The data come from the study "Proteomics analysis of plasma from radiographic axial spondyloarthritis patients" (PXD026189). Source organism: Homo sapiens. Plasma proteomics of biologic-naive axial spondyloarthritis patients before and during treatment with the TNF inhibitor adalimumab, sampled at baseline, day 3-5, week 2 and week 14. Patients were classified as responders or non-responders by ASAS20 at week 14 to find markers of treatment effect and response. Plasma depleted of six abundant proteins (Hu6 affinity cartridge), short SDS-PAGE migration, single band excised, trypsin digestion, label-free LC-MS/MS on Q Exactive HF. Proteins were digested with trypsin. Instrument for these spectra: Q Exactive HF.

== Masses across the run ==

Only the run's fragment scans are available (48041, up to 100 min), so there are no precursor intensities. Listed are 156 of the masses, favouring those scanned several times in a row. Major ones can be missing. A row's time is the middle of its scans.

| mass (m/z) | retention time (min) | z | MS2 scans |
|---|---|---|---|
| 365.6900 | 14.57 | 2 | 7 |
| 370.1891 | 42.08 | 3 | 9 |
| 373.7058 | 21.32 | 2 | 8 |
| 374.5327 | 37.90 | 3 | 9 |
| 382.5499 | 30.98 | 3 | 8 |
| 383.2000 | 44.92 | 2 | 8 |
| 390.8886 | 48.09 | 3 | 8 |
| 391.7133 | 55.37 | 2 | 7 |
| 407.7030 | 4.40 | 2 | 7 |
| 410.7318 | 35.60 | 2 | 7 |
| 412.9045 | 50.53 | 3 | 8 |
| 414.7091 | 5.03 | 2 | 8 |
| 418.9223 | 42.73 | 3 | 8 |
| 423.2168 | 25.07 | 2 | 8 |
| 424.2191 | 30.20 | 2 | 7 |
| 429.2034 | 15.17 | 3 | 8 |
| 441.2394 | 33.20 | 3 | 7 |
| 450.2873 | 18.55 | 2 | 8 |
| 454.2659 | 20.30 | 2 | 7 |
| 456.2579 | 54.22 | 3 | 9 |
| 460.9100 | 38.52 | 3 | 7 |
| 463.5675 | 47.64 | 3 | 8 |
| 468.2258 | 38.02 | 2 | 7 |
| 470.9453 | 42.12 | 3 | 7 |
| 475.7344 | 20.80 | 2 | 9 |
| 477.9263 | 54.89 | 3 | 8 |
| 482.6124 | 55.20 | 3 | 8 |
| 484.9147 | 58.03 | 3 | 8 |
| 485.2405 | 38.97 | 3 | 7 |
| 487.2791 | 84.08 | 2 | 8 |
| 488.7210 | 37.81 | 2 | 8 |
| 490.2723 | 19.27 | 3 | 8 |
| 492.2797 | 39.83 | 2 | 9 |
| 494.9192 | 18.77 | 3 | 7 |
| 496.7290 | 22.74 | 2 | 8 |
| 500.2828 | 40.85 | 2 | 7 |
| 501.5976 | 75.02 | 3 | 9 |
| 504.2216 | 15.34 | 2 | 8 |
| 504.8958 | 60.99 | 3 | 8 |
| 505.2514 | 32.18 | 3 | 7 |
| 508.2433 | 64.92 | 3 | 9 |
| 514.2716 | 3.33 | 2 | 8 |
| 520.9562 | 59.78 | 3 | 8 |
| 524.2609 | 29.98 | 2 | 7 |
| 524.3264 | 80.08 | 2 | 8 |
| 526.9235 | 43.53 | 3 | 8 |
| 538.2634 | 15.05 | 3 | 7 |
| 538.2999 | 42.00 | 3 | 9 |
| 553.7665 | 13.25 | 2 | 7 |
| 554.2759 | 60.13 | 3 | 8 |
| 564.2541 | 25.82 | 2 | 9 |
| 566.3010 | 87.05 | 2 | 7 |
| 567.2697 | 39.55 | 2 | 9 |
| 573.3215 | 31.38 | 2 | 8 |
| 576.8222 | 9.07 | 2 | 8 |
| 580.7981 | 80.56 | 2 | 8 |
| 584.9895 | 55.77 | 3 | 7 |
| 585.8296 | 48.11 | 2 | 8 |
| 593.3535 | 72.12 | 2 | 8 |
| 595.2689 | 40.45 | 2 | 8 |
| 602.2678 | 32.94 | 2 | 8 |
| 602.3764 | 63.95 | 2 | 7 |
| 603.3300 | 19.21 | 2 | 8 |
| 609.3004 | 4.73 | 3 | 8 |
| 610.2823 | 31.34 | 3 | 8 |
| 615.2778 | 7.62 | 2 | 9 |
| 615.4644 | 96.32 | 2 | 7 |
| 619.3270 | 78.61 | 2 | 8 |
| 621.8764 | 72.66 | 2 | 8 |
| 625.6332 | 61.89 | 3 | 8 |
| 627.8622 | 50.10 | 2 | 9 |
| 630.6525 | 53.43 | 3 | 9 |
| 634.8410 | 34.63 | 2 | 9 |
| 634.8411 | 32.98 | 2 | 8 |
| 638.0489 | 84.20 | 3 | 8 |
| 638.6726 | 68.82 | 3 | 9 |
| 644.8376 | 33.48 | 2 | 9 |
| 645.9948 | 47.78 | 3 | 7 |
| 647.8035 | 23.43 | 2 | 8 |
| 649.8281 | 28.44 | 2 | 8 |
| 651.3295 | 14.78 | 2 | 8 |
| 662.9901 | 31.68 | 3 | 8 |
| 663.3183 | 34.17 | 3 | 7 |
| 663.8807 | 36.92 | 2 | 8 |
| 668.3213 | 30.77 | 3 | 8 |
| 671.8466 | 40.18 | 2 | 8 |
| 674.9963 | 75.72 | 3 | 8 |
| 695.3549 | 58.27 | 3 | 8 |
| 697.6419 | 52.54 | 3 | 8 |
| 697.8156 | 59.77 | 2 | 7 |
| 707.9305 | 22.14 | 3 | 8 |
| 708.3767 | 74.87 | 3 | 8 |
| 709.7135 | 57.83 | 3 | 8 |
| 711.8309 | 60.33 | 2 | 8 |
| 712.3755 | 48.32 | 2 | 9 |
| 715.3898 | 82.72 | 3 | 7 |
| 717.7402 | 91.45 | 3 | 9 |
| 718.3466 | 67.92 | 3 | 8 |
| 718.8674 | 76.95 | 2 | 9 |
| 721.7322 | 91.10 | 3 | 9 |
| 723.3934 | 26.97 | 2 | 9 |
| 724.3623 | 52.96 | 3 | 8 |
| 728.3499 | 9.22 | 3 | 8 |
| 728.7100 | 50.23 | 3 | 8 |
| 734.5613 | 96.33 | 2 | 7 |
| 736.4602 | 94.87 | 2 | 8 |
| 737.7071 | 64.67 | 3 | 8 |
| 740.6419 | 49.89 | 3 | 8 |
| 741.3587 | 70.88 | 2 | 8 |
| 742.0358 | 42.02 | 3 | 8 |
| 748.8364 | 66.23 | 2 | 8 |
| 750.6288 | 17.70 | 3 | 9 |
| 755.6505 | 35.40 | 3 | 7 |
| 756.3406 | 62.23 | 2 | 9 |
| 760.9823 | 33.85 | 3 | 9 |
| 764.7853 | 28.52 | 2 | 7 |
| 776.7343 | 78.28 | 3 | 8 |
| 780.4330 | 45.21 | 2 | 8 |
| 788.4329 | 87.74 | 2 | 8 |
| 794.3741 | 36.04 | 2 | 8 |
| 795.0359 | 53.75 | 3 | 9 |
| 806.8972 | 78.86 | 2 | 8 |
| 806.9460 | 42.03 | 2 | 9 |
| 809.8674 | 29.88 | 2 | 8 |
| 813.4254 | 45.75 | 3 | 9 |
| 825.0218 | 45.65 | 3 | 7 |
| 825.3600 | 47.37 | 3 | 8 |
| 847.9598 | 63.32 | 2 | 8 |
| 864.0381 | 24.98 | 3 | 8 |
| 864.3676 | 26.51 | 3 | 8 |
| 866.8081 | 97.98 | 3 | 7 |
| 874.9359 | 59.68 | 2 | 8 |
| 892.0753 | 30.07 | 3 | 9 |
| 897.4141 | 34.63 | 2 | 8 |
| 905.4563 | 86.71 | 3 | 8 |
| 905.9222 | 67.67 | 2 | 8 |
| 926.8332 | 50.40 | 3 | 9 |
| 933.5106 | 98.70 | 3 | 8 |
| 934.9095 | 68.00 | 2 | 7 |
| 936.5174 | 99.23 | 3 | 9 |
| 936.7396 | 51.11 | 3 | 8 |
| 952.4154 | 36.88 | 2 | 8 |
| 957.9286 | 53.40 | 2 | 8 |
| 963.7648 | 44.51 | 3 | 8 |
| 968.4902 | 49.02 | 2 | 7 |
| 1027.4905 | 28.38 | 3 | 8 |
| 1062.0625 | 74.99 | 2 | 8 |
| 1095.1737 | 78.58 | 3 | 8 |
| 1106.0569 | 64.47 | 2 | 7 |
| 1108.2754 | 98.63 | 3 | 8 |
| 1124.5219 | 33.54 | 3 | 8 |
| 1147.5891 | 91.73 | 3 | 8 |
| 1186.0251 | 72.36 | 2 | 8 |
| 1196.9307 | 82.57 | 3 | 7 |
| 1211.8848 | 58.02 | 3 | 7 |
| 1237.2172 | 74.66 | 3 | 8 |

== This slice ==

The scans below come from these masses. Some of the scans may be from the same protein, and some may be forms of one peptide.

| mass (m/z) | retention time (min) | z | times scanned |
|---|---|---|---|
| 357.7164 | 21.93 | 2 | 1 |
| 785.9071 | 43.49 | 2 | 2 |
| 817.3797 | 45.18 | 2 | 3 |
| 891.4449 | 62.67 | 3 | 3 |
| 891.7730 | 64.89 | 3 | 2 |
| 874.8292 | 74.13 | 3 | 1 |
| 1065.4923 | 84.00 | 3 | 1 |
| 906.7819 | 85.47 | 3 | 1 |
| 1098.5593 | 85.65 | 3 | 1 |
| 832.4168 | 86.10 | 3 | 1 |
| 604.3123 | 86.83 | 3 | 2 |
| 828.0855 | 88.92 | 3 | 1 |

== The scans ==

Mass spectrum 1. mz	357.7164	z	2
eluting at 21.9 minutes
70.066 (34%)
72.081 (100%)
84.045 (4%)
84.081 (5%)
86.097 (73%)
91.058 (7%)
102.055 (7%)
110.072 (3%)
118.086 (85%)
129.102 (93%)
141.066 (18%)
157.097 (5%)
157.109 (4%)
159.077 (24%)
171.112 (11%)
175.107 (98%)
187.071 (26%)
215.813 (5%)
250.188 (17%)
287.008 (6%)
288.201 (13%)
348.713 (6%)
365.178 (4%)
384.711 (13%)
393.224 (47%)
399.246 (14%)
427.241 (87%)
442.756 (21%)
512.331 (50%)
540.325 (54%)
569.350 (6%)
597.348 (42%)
Annotated peaks: 72.08 immonium V, 84.05 immonium Q-NH3, 86.10 immonium L/I, 118.09 y1, 157.10 y2-H2O, 171.11 LG internal, 175.11 y2, 348.71 precursor-H2O(2+), 399.25 a4, 427.24 b4, 512.33 a5, 540.33 b5, 569.35 a6, 597.35 b6
Interpretation: RQAALGV, 0.75; something unlisted, 0.25

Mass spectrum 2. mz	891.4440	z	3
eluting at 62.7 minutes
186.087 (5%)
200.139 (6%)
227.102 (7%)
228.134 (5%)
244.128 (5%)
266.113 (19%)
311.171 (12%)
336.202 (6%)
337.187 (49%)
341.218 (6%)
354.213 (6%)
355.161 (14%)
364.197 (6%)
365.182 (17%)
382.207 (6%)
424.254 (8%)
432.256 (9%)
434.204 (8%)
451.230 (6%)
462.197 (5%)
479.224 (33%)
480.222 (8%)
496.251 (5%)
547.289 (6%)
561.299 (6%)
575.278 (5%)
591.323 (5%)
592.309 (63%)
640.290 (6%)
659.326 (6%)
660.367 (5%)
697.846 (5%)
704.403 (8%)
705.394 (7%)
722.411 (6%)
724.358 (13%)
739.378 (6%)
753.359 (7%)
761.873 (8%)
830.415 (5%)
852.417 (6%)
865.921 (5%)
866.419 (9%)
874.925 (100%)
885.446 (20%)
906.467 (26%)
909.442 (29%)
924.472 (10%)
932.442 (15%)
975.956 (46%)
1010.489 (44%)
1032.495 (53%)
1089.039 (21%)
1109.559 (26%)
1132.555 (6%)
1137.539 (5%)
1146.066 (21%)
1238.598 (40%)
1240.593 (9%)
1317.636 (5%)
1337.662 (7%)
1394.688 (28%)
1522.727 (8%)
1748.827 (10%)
Annotated peaks: 186.09 b2, 200.14 NL-CO internal, 227.10 PE internal, 228.13 NL internal, 266.11 b3-NH3, 311.17 PVN internal, 341.22 NLL internal, 354.21 a4, 355.16 PEQ internal, 364.20 b4-H2O, 365.18 b4-NH3, 382.21 b4, 424.25 PVNL internal, 432.26 y3, 479.22 b5-NH3, 496.25 b5, 561.30 y4, 591.32 b6-H2O, 592.31 b6-NH3, 640.29 PEQGVE internal, 697.85 y12(2+), 704.40 b7-H2O, 705.39 b7-NH3, 722.41 b7, 724.36 y5, 753.36 y13-NH3(2+), 761.87 y13(2+), 852.42 y6, 865.92 y15-H2O(2+), 866.42 y15-NH3(2+), 874.93 y15(2+), 885.45 precursor-H2O(3+), 906.47 b9-H2O, 909.44 y7, 924.47 b9, 932.44 y16(2+), 975.96 y17(2+), 1010.49 y8, 1032.50 y18(2+), 1089.04 y19(2+), 1109.56 y9, 1132.56 b11-H2O, 1137.54 y20-NH3(2+), 1146.07 y20(2+), 1238.60 y10, 1317.64 b13-H2O, 1337.66 y11, 1394.69 y12, 1522.73 y13, 1748.83 y15
Interpretation: QGPVNLLSDPEQGVEVTGQYEREK, 0.99

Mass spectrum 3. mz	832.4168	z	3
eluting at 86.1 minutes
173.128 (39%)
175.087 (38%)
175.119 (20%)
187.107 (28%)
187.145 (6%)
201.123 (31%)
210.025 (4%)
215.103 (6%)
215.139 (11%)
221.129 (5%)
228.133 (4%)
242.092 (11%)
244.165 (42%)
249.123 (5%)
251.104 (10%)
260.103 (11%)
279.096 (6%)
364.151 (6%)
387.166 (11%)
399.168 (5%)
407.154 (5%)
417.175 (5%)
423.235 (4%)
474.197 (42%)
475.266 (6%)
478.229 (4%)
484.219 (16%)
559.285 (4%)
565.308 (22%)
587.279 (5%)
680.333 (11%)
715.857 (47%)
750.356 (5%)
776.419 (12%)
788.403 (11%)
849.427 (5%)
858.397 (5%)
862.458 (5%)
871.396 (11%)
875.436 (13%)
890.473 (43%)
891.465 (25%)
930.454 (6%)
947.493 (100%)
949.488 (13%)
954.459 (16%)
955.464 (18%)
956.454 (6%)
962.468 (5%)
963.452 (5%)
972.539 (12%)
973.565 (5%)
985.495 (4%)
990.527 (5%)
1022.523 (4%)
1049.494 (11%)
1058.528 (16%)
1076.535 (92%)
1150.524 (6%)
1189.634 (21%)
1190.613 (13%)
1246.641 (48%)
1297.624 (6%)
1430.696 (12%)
Annotated peaks: none
Interpretation: no reliable match

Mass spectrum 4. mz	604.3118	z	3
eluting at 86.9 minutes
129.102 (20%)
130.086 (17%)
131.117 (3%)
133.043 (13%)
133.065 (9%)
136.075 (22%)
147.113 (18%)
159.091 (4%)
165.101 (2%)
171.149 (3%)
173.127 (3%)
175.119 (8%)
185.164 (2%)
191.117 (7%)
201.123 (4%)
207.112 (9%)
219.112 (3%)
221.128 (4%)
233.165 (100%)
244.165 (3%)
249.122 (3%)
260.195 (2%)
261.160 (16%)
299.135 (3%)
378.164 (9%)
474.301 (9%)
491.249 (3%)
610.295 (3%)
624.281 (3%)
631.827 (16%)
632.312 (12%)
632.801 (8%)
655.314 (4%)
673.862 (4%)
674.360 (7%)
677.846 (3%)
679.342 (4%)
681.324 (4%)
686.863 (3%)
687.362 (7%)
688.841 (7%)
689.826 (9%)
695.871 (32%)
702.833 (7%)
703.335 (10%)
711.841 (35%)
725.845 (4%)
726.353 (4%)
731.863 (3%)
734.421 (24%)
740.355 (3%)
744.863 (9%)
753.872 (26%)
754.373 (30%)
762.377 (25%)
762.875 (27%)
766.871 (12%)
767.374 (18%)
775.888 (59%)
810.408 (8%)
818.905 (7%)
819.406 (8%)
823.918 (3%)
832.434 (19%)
Annotated peaks: none
Interpretation: no confident match

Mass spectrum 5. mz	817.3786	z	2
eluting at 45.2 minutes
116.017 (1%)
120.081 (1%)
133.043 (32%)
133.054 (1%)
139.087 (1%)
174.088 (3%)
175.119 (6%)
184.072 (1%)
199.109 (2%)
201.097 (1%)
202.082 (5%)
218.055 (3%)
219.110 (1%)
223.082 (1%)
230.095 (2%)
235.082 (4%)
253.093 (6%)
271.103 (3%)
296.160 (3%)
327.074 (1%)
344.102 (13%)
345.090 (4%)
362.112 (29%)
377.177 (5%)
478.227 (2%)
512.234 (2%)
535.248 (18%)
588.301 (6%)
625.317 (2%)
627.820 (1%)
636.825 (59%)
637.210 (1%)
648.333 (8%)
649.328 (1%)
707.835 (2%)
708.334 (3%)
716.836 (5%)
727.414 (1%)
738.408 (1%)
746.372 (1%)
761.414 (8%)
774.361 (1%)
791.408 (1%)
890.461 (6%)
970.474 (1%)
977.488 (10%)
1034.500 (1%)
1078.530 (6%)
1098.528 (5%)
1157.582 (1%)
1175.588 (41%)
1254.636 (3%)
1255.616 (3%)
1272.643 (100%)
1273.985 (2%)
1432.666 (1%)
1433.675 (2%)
Annotated peaks: 133.04 immonium C(cam), 174.09 a2, 175.12 y1, 184.07 b2-H2O, 199.11 PT internal, 202.08 b2, 296.16 PPT internal, 344.10 b3-H2O, 345.09 b3-NH3, 362.11 b3, 377.18 y3, 478.23 y4, 512.23 PPTSE internal, 535.25 y5, 588.30 y11(2+), 625.32 PPTSEL internal, 627.82 y12-H2O(2+), 636.83 y12(2+), 648.33 y6, 707.84 y13-H2O(2+), 708.33 y13-NH3(2+), 716.84 y13(2+), 761.41 y7, 890.46 y8, 977.49 y9, 1078.53 y10, 1157.58 y11-H2O, 1175.59 y11, 1254.64 y12-H2O, 1255.62 y12-NH3, 1272.64 y12, 1432.67 y13, 1433.68 y13 isotope
Interpretation: NSC(cam)PPTSELLGTSDR, 0.99

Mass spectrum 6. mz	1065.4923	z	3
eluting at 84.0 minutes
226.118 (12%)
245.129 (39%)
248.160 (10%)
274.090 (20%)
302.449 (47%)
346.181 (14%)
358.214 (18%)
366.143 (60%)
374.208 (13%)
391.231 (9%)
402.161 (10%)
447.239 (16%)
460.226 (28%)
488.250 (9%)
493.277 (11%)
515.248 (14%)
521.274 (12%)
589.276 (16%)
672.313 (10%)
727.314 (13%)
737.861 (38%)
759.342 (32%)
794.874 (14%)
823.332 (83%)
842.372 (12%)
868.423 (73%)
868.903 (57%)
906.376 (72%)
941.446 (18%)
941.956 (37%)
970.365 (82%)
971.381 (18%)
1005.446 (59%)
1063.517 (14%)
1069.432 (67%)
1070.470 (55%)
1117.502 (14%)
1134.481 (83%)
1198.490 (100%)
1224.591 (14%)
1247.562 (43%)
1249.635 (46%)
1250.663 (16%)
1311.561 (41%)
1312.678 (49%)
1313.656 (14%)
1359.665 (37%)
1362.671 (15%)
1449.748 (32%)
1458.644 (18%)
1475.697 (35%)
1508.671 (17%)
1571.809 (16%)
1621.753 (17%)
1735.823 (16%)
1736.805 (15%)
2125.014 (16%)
Annotated peaks: 248.16 y2, 868.42 y15(2+), 1247.56 b23(2+), 1735.82 y15
Interpretation: SMSDPKPLSPTADESSRAPFQYTEGYTTK as its M+3 isotope, 0.25; SMSDPKPLSPTADESSRAPFQ(deam)YTEGYTTK as its M+2 isotope, 0.25; something unlisted, 0.50

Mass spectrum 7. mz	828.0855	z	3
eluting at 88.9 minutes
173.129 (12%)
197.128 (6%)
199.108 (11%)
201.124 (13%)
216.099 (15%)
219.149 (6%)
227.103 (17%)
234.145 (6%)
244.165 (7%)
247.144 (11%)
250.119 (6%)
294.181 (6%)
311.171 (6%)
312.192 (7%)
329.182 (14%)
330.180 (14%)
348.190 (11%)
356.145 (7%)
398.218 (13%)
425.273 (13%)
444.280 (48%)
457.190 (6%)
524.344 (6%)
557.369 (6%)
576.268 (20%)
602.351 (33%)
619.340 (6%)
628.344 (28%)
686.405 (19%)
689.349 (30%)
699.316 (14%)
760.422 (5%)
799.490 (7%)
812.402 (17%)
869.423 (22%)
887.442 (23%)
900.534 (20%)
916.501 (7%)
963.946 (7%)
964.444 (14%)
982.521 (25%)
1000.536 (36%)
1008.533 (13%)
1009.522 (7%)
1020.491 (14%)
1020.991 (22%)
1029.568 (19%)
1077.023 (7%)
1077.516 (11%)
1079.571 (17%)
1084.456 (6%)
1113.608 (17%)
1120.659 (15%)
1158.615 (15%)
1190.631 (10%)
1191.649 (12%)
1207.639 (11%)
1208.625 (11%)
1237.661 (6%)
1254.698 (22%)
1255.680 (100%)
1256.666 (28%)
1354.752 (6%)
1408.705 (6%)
Annotated peaks: 216.10 b2, 294.18 y2, 311.17 b3-H2O, 329.18 b3, 348.19 y3-NH3, 963.95 y16(2+), 964.44 y16(2+) isotope, 1020.49 y17(2+), 1020.99 y17(2+) isotope, 1077.02 y18(2+), 1077.52 y18(2+) isotope, 1084.46 y9
Interpretation: NTLIIYLDKVSHSEDDC(cam)LAFK as its M+1 isotope, 0.90

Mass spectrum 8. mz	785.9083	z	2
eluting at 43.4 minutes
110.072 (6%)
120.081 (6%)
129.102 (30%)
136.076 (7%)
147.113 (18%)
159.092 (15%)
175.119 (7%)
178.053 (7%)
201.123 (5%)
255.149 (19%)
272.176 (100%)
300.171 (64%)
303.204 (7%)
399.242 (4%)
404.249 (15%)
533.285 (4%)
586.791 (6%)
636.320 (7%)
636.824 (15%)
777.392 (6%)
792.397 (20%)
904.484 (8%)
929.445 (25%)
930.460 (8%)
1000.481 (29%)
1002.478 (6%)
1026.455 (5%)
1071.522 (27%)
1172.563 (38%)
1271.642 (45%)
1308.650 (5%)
Annotated peaks: 110.07 immonium H, 129.10 y1-H2O, 147.11 y1, 159.09 immonium W, 201.12 VT internal, 272.18 a2, 300.17 b2, 303.20 y3, 399.24 b3, 404.25 y4, 533.29 y5, 586.79 y11(2+), 636.32 y12(2+), 777.39 precursor-NH3(2+), 792.40 y7, 929.45 y8, 1000.48 y9, 1071.52 y10, 1172.56 y11, 1271.64 y12
Interpretation: WIVTAAHC(cam)VETGVK, 0.99

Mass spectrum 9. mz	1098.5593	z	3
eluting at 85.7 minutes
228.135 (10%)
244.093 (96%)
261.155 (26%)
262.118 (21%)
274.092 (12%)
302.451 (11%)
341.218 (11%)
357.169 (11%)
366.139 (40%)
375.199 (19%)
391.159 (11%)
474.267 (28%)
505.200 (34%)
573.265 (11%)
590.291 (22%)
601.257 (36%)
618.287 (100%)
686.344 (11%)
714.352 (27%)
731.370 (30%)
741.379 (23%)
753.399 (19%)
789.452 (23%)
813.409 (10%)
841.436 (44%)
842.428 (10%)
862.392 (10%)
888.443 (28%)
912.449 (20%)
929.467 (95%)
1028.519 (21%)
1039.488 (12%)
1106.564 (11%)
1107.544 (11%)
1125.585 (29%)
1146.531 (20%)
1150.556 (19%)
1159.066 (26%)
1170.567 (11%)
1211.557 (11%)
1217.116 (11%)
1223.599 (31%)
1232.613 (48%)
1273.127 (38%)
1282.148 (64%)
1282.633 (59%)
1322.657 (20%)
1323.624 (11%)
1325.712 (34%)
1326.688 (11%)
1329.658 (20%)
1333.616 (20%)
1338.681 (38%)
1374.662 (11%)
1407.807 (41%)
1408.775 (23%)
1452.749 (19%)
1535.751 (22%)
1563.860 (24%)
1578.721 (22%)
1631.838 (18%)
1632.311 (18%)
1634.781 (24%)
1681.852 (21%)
Annotated peaks: 228.14 NL internal, 244.09 b2, 261.16 y2, 262.12 FN internal, 341.22 NLI internal, 375.20 FNL internal, 391.16 b3, 474.27 y4, 505.20 b4, 590.29 a5, 601.26 b5-NH3, 618.29 b5, 714.35 b6-NH3, 731.37 b6, 813.41 b7-NH3, 841.44 y15-H2O(2+), 912.45 y9-NH3, 929.47 y9, 1028.52 y10, 1106.56 y20-H2O(2+), 1150.56 y21-NH3(2+), 1159.07 y21(2+), 1223.60 y22-H2O(2+), 1232.61 y22(2+), 1273.13 y23-H2O(2+), 1282.15 y23(2+), 1325.71 y13, 1329.66 y24-H2O(2+), 1338.68 y24(2+), 1681.85 y15-H2O
Interpretation: DQFNLIVFSTEATQW(diox)RPSLVPASAENVNK, 0.35; something unlisted, 0.65

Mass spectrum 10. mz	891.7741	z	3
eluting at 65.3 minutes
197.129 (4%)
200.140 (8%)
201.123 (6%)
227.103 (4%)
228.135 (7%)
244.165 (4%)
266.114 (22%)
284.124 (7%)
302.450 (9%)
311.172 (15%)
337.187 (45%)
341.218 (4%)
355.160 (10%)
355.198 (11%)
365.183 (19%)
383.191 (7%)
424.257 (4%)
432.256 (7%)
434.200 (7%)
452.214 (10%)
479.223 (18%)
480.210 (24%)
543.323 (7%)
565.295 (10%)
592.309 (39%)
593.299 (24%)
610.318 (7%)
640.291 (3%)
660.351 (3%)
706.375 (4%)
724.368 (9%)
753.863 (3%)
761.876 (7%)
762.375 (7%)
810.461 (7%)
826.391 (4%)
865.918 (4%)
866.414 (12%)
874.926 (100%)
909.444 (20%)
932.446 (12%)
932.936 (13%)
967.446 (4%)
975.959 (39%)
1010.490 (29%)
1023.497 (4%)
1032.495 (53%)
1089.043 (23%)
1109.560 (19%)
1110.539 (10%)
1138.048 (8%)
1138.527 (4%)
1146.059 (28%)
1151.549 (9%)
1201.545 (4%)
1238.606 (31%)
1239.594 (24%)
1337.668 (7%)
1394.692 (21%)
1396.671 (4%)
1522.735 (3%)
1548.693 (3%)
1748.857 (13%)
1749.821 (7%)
Compared with scan 2, the neutral mass is about 0.99 Da heavier. The peaks in common include that scan's y13(2+), y15, y15(2+), y16(2+), y17(2+), y18(2+), y19(2+) and y20(2+). Moved by the same mass: scan 2's b4 to 383.19.
Annotated peaks: 197.13 PV internal, 200.14 NL-CO internal, 201.12 LS internal, 227.10 PE internal, 228.14 NL internal, 266.11 b3-H2O, 284.12 b3, 311.17 PVN internal, 341.22 NLL internal, 355.16 PEQ internal, 355.20 a4, 365.18 b4-H2O, 383.19 b4, 424.26 PVNL internal, 432.26 y3, 479.22 b5-H2O, 480.21 b5-NH3, 592.31 b6-H2O, 593.30 b6-NH3, 610.32 b6, 640.29 PEQGVE internal, 706.38 b7-NH3, 724.37 y5, 761.88 y13(2+), 762.38 y13(2+) isotope, 826.39 y14(2+), 865.92 y15-H2O(2+), 866.41 y15-NH3(2+), 874.93 y15(2+), 909.44 y7, 932.45 y16(2+), 967.45 y17-NH3(2+), 975.96 y17(2+), 1010.49 y8, 1023.50 y18-H2O(2+), 1032.50 y18(2+), 1089.04 y19(2+), 1109.56 y9, 1146.06 y20(2+), 1151.55 b11, 1238.61 y10, 1337.67 y11, 1394.69 y12, 1522.74 y13, 1748.86 y15
Interpretation: Q(deam)GPVNLLSDPEQGVEVTGQYEREK, 0.95

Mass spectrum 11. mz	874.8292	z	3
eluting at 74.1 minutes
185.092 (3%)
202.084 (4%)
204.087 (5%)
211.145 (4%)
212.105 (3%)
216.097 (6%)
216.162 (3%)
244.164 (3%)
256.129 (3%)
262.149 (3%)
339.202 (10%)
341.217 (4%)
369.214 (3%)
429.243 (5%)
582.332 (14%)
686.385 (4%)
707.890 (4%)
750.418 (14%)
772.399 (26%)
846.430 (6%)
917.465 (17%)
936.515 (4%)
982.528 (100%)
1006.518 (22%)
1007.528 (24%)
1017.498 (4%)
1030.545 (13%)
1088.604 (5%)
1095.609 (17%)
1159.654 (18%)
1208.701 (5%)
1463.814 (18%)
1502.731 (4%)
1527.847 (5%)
Annotated peaks: 185.09 PS internal, 211.15 PI internal, 216.10 QS internal, 256.13 APS internal, 339.20 PIQ internal, 369.21 PSAI internal, 582.33 b6, 707.89 b15(2+), 750.42 b8, 772.40 y7, 982.53 y9, 1088.60 b11, 1095.61 y10, 1159.65 b12, 1208.70 y11, 1463.81 y14, 1527.85 b16
Interpretation: SRAPAVPAPIQAPSAILPLPGQSVER, 0.90

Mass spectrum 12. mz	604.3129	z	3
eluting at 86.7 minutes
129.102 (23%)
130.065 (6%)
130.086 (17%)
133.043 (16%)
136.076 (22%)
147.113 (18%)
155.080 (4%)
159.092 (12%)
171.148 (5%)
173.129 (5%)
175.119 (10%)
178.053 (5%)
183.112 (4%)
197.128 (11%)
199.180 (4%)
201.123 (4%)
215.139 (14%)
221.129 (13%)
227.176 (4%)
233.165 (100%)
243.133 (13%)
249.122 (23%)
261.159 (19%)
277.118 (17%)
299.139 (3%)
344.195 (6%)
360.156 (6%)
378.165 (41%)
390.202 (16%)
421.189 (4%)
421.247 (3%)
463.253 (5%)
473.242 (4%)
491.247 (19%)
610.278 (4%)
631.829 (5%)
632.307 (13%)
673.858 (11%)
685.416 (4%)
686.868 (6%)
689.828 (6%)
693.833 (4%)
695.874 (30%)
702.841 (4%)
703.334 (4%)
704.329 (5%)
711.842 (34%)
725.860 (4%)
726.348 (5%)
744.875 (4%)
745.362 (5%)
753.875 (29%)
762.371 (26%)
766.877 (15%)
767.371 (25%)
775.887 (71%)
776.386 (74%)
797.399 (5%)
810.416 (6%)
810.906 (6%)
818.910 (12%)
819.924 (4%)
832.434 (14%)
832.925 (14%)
Annotated peaks: none
Interpretation: no peptide assigned

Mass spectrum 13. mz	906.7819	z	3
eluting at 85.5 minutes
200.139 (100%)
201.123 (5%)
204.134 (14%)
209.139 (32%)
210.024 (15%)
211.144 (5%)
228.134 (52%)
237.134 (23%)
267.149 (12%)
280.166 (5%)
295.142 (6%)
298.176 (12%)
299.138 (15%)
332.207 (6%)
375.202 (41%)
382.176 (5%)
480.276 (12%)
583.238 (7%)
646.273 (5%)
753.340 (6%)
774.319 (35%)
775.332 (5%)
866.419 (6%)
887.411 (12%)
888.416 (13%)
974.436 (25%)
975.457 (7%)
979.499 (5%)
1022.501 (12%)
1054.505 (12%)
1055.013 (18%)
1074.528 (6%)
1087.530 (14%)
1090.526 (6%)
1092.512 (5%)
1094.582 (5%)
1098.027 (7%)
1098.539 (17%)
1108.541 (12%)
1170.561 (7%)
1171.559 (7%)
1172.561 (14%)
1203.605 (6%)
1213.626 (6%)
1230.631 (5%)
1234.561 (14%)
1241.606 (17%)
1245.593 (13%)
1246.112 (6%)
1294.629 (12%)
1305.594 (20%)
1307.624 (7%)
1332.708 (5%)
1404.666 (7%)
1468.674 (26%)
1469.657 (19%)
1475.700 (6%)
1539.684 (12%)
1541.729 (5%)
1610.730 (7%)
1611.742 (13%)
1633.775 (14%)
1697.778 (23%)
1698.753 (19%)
Annotated peaks: 200.14 a2, 201.12 LS internal, 211.14 PL internal, 228.13 b2, 267.15 FF-CO internal, 280.17 SPL-H2O internal, 295.14 FF internal, 298.18 SPL internal, 375.20 b3, 382.18 y3-NH3, 646.27 y5, 774.32 y7, 887.41 y8, 888.42 y8 isotope, 974.44 y9, 1054.51 y20(2+), 1055.01 y20(2+) isotope, 1087.53 y10, 1098.03 y21(2+), 1170.56 y11-CH4SO, 1171.56 y22(2+), 1230.63 b12-H2O, 1234.56 y11, 1241.61 y12-CH4SO, 1305.59 y12, 1404.67 y13-CH4SO, 1468.67 y13, 1475.70 y14-CH4SO, 1539.68 y14, 1610.73 y15, 1611.74 y15 isotope, 1633.78 y16-CH4SO, 1697.78 y16
Interpretation: NIFFSPLSISAAYAM(ox)LSLGAC(cam)SHSR as its M+2 isotope, 0.99

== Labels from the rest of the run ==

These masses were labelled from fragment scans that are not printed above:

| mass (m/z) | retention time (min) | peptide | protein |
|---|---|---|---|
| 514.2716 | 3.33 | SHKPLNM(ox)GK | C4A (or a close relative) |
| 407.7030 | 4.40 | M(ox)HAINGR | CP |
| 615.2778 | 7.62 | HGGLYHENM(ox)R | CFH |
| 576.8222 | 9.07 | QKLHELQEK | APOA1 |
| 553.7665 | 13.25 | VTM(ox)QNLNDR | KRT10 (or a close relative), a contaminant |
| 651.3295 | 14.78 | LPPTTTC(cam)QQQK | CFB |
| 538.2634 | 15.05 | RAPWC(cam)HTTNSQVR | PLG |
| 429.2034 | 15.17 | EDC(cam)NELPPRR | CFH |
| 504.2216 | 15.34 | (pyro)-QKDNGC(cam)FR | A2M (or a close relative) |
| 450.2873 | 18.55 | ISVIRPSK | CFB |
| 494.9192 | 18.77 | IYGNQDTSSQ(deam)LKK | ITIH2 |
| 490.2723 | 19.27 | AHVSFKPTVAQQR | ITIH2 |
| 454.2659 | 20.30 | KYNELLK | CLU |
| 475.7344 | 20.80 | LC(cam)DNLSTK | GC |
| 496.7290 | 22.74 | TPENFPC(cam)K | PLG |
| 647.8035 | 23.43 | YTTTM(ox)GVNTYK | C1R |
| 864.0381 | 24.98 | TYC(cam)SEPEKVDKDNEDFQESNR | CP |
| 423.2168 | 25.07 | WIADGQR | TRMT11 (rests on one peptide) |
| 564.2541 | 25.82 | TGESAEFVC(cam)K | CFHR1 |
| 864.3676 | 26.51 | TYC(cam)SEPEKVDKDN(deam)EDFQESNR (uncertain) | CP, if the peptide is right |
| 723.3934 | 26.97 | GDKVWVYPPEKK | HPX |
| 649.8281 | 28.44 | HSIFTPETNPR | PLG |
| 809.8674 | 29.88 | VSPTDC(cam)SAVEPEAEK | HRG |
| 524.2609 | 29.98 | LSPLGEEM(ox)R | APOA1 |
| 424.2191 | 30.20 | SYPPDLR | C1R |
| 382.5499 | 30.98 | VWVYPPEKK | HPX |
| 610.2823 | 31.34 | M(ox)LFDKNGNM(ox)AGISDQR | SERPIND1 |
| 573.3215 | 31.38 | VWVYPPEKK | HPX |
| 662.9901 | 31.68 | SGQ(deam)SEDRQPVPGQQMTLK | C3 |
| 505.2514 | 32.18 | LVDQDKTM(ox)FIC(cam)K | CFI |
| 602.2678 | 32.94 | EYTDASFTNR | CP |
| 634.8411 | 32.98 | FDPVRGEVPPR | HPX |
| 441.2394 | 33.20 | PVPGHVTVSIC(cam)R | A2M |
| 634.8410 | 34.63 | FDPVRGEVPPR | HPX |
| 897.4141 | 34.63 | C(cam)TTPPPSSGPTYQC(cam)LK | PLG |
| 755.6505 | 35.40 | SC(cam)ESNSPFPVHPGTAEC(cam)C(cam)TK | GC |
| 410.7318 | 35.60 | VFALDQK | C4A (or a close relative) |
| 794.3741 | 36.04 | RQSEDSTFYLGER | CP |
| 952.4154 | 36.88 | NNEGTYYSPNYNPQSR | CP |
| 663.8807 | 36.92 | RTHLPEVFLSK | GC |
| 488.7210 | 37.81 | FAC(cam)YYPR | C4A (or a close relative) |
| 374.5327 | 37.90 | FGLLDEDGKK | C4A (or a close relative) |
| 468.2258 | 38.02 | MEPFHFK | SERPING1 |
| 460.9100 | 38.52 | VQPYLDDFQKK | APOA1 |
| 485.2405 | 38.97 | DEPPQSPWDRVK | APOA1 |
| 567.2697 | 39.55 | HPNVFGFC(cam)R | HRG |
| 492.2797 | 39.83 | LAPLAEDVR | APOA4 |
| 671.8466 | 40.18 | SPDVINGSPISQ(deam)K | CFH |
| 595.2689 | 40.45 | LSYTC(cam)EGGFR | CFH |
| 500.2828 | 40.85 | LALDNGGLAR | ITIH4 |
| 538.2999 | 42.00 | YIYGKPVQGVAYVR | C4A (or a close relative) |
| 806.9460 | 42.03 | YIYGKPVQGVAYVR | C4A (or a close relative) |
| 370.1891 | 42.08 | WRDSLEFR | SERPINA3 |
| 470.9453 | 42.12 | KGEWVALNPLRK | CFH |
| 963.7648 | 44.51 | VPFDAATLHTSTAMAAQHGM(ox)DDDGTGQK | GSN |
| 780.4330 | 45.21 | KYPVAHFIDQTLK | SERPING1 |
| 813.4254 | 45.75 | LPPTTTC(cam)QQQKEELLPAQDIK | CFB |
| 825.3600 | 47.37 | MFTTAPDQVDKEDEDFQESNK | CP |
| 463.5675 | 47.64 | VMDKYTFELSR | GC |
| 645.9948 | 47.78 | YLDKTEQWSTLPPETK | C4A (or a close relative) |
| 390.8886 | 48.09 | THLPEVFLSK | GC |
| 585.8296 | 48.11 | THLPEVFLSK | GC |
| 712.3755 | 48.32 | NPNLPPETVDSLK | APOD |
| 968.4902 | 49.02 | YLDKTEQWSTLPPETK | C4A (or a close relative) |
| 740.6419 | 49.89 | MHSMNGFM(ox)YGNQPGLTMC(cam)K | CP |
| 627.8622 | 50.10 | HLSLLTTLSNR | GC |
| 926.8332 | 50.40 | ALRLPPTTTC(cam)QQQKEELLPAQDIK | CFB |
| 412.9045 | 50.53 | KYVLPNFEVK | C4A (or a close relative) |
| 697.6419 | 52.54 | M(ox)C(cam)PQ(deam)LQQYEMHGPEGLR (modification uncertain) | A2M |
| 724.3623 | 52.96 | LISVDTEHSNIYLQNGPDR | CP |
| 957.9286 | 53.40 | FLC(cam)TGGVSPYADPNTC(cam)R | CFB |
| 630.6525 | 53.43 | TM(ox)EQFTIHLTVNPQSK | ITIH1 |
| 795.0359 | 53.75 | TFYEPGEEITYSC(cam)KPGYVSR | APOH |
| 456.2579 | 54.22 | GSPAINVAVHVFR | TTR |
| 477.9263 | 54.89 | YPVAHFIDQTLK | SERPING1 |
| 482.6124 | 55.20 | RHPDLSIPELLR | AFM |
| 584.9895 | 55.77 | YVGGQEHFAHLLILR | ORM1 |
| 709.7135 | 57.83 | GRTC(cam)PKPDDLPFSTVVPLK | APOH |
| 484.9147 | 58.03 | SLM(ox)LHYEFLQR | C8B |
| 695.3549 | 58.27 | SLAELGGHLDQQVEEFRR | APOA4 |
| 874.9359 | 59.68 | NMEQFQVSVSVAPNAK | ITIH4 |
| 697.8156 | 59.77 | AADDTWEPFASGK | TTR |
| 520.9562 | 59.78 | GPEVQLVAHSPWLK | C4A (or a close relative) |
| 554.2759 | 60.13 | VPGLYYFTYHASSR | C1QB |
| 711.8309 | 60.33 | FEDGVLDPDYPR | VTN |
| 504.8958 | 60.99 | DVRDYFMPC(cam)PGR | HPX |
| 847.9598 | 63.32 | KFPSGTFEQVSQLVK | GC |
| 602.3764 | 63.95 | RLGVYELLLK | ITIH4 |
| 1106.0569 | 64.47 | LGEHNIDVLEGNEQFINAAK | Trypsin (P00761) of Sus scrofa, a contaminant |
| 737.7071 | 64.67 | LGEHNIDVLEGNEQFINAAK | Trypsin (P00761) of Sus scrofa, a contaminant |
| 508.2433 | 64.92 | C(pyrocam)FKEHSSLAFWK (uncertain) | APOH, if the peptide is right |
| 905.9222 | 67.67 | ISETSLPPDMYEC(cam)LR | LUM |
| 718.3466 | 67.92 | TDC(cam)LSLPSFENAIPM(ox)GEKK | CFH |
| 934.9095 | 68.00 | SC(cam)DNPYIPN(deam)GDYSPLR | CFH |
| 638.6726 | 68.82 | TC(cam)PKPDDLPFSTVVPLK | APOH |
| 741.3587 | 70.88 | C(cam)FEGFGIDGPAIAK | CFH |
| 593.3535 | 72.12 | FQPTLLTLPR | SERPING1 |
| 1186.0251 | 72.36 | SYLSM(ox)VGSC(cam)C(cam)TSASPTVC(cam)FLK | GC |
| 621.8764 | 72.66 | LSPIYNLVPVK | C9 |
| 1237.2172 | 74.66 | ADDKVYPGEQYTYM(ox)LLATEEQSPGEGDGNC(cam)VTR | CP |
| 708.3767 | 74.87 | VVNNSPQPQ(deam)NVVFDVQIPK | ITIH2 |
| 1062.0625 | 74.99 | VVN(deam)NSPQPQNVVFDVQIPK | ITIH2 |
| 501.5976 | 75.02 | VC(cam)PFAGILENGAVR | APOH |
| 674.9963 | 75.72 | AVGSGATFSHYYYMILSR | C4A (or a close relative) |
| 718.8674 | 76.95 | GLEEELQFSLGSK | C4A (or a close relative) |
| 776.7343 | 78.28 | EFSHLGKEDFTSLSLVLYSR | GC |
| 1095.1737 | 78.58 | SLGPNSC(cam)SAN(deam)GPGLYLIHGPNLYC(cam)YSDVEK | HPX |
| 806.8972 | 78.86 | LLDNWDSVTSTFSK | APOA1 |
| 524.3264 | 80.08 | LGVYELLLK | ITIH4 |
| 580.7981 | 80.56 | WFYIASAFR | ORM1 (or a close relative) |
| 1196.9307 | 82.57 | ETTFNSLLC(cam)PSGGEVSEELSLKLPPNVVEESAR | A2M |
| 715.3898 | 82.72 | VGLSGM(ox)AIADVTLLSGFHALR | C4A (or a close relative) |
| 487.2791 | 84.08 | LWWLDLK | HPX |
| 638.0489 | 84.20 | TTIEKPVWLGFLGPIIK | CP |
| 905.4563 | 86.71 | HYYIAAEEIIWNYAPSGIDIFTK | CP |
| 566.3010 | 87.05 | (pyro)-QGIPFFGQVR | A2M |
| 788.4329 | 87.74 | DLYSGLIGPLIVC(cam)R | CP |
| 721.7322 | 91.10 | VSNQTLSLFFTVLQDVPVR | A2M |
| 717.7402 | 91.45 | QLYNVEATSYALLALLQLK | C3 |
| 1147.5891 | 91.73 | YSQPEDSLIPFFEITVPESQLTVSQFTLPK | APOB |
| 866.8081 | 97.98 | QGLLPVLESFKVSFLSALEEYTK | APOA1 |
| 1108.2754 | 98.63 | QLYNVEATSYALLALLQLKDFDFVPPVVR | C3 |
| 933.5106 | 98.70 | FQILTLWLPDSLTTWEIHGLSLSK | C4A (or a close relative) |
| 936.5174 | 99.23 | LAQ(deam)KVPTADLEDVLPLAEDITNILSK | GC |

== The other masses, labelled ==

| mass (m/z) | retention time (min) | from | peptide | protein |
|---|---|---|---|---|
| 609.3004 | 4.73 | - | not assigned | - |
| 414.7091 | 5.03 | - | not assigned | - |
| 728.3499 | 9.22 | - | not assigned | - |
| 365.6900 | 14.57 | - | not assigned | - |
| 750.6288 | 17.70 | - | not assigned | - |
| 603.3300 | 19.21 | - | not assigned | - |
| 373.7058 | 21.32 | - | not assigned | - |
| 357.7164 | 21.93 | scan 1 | RQAALGV (uncertain) | GPX3, if the peptide is right |
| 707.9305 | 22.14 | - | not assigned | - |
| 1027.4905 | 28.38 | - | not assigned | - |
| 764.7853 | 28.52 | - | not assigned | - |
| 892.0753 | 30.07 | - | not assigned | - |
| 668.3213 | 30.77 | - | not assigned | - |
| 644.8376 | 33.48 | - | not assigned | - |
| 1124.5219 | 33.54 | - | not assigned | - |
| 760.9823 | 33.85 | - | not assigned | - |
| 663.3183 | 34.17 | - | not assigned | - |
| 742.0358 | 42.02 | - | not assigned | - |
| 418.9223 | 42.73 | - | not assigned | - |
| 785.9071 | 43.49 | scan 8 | WIVTAAHC(cam)VETGVK | F9 |
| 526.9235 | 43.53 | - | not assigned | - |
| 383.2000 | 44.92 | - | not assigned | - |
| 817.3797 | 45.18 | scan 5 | NSC(cam)PPTSELLGTSDR | GPX3 |
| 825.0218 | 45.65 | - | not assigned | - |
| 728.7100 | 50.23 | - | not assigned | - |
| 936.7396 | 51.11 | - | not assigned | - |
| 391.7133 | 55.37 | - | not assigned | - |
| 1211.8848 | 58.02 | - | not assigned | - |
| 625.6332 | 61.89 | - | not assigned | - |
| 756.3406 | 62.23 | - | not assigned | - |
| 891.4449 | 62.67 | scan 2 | QGPVNLLSDPEQGVEVTGQYEREK | ITIH4 |
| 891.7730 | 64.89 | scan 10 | Q(deam)GPVNLLSDPEQGVEVTGQYEREK | ITIH4 |
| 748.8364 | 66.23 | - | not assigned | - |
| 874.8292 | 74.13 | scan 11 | SRAPAVPAPIQAPSAILPLPGQSVER | a variant or close relative of ITIH4 |
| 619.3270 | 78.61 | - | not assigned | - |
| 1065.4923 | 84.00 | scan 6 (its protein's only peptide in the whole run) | SMSDPKPLSPTADESSRAPFQYTEGYTTK as its M+3 isotope (only a guess) | PCLO, if the peptide is right (rests on one peptide) |
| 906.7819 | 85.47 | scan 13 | NIFFSPLSISAAYAM(ox)LSLGAC(cam)SHSR as its M+2 isotope | SERPINA4 |
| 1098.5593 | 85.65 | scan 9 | DQFNLIVFSTEATQW(diox)RPSLVPASAENVNK (only a guess) | ITIH4, if the peptide is right |
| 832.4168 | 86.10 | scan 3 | not assigned | - |
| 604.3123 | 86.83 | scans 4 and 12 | not assigned | - |
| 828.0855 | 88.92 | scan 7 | NTLIIYLDKVSHSEDDC(cam)LAFK as its M+1 isotope | C3 |
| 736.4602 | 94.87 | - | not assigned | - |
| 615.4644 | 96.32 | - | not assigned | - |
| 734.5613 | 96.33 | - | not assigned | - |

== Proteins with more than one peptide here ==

- Scans 2, 10 and 11: 2 peptides of Inter-alpha-trypsin inhibitor heavy chain H4 (ITIH4, Q14624) or of its close relatives. Scan 9 may belong here too.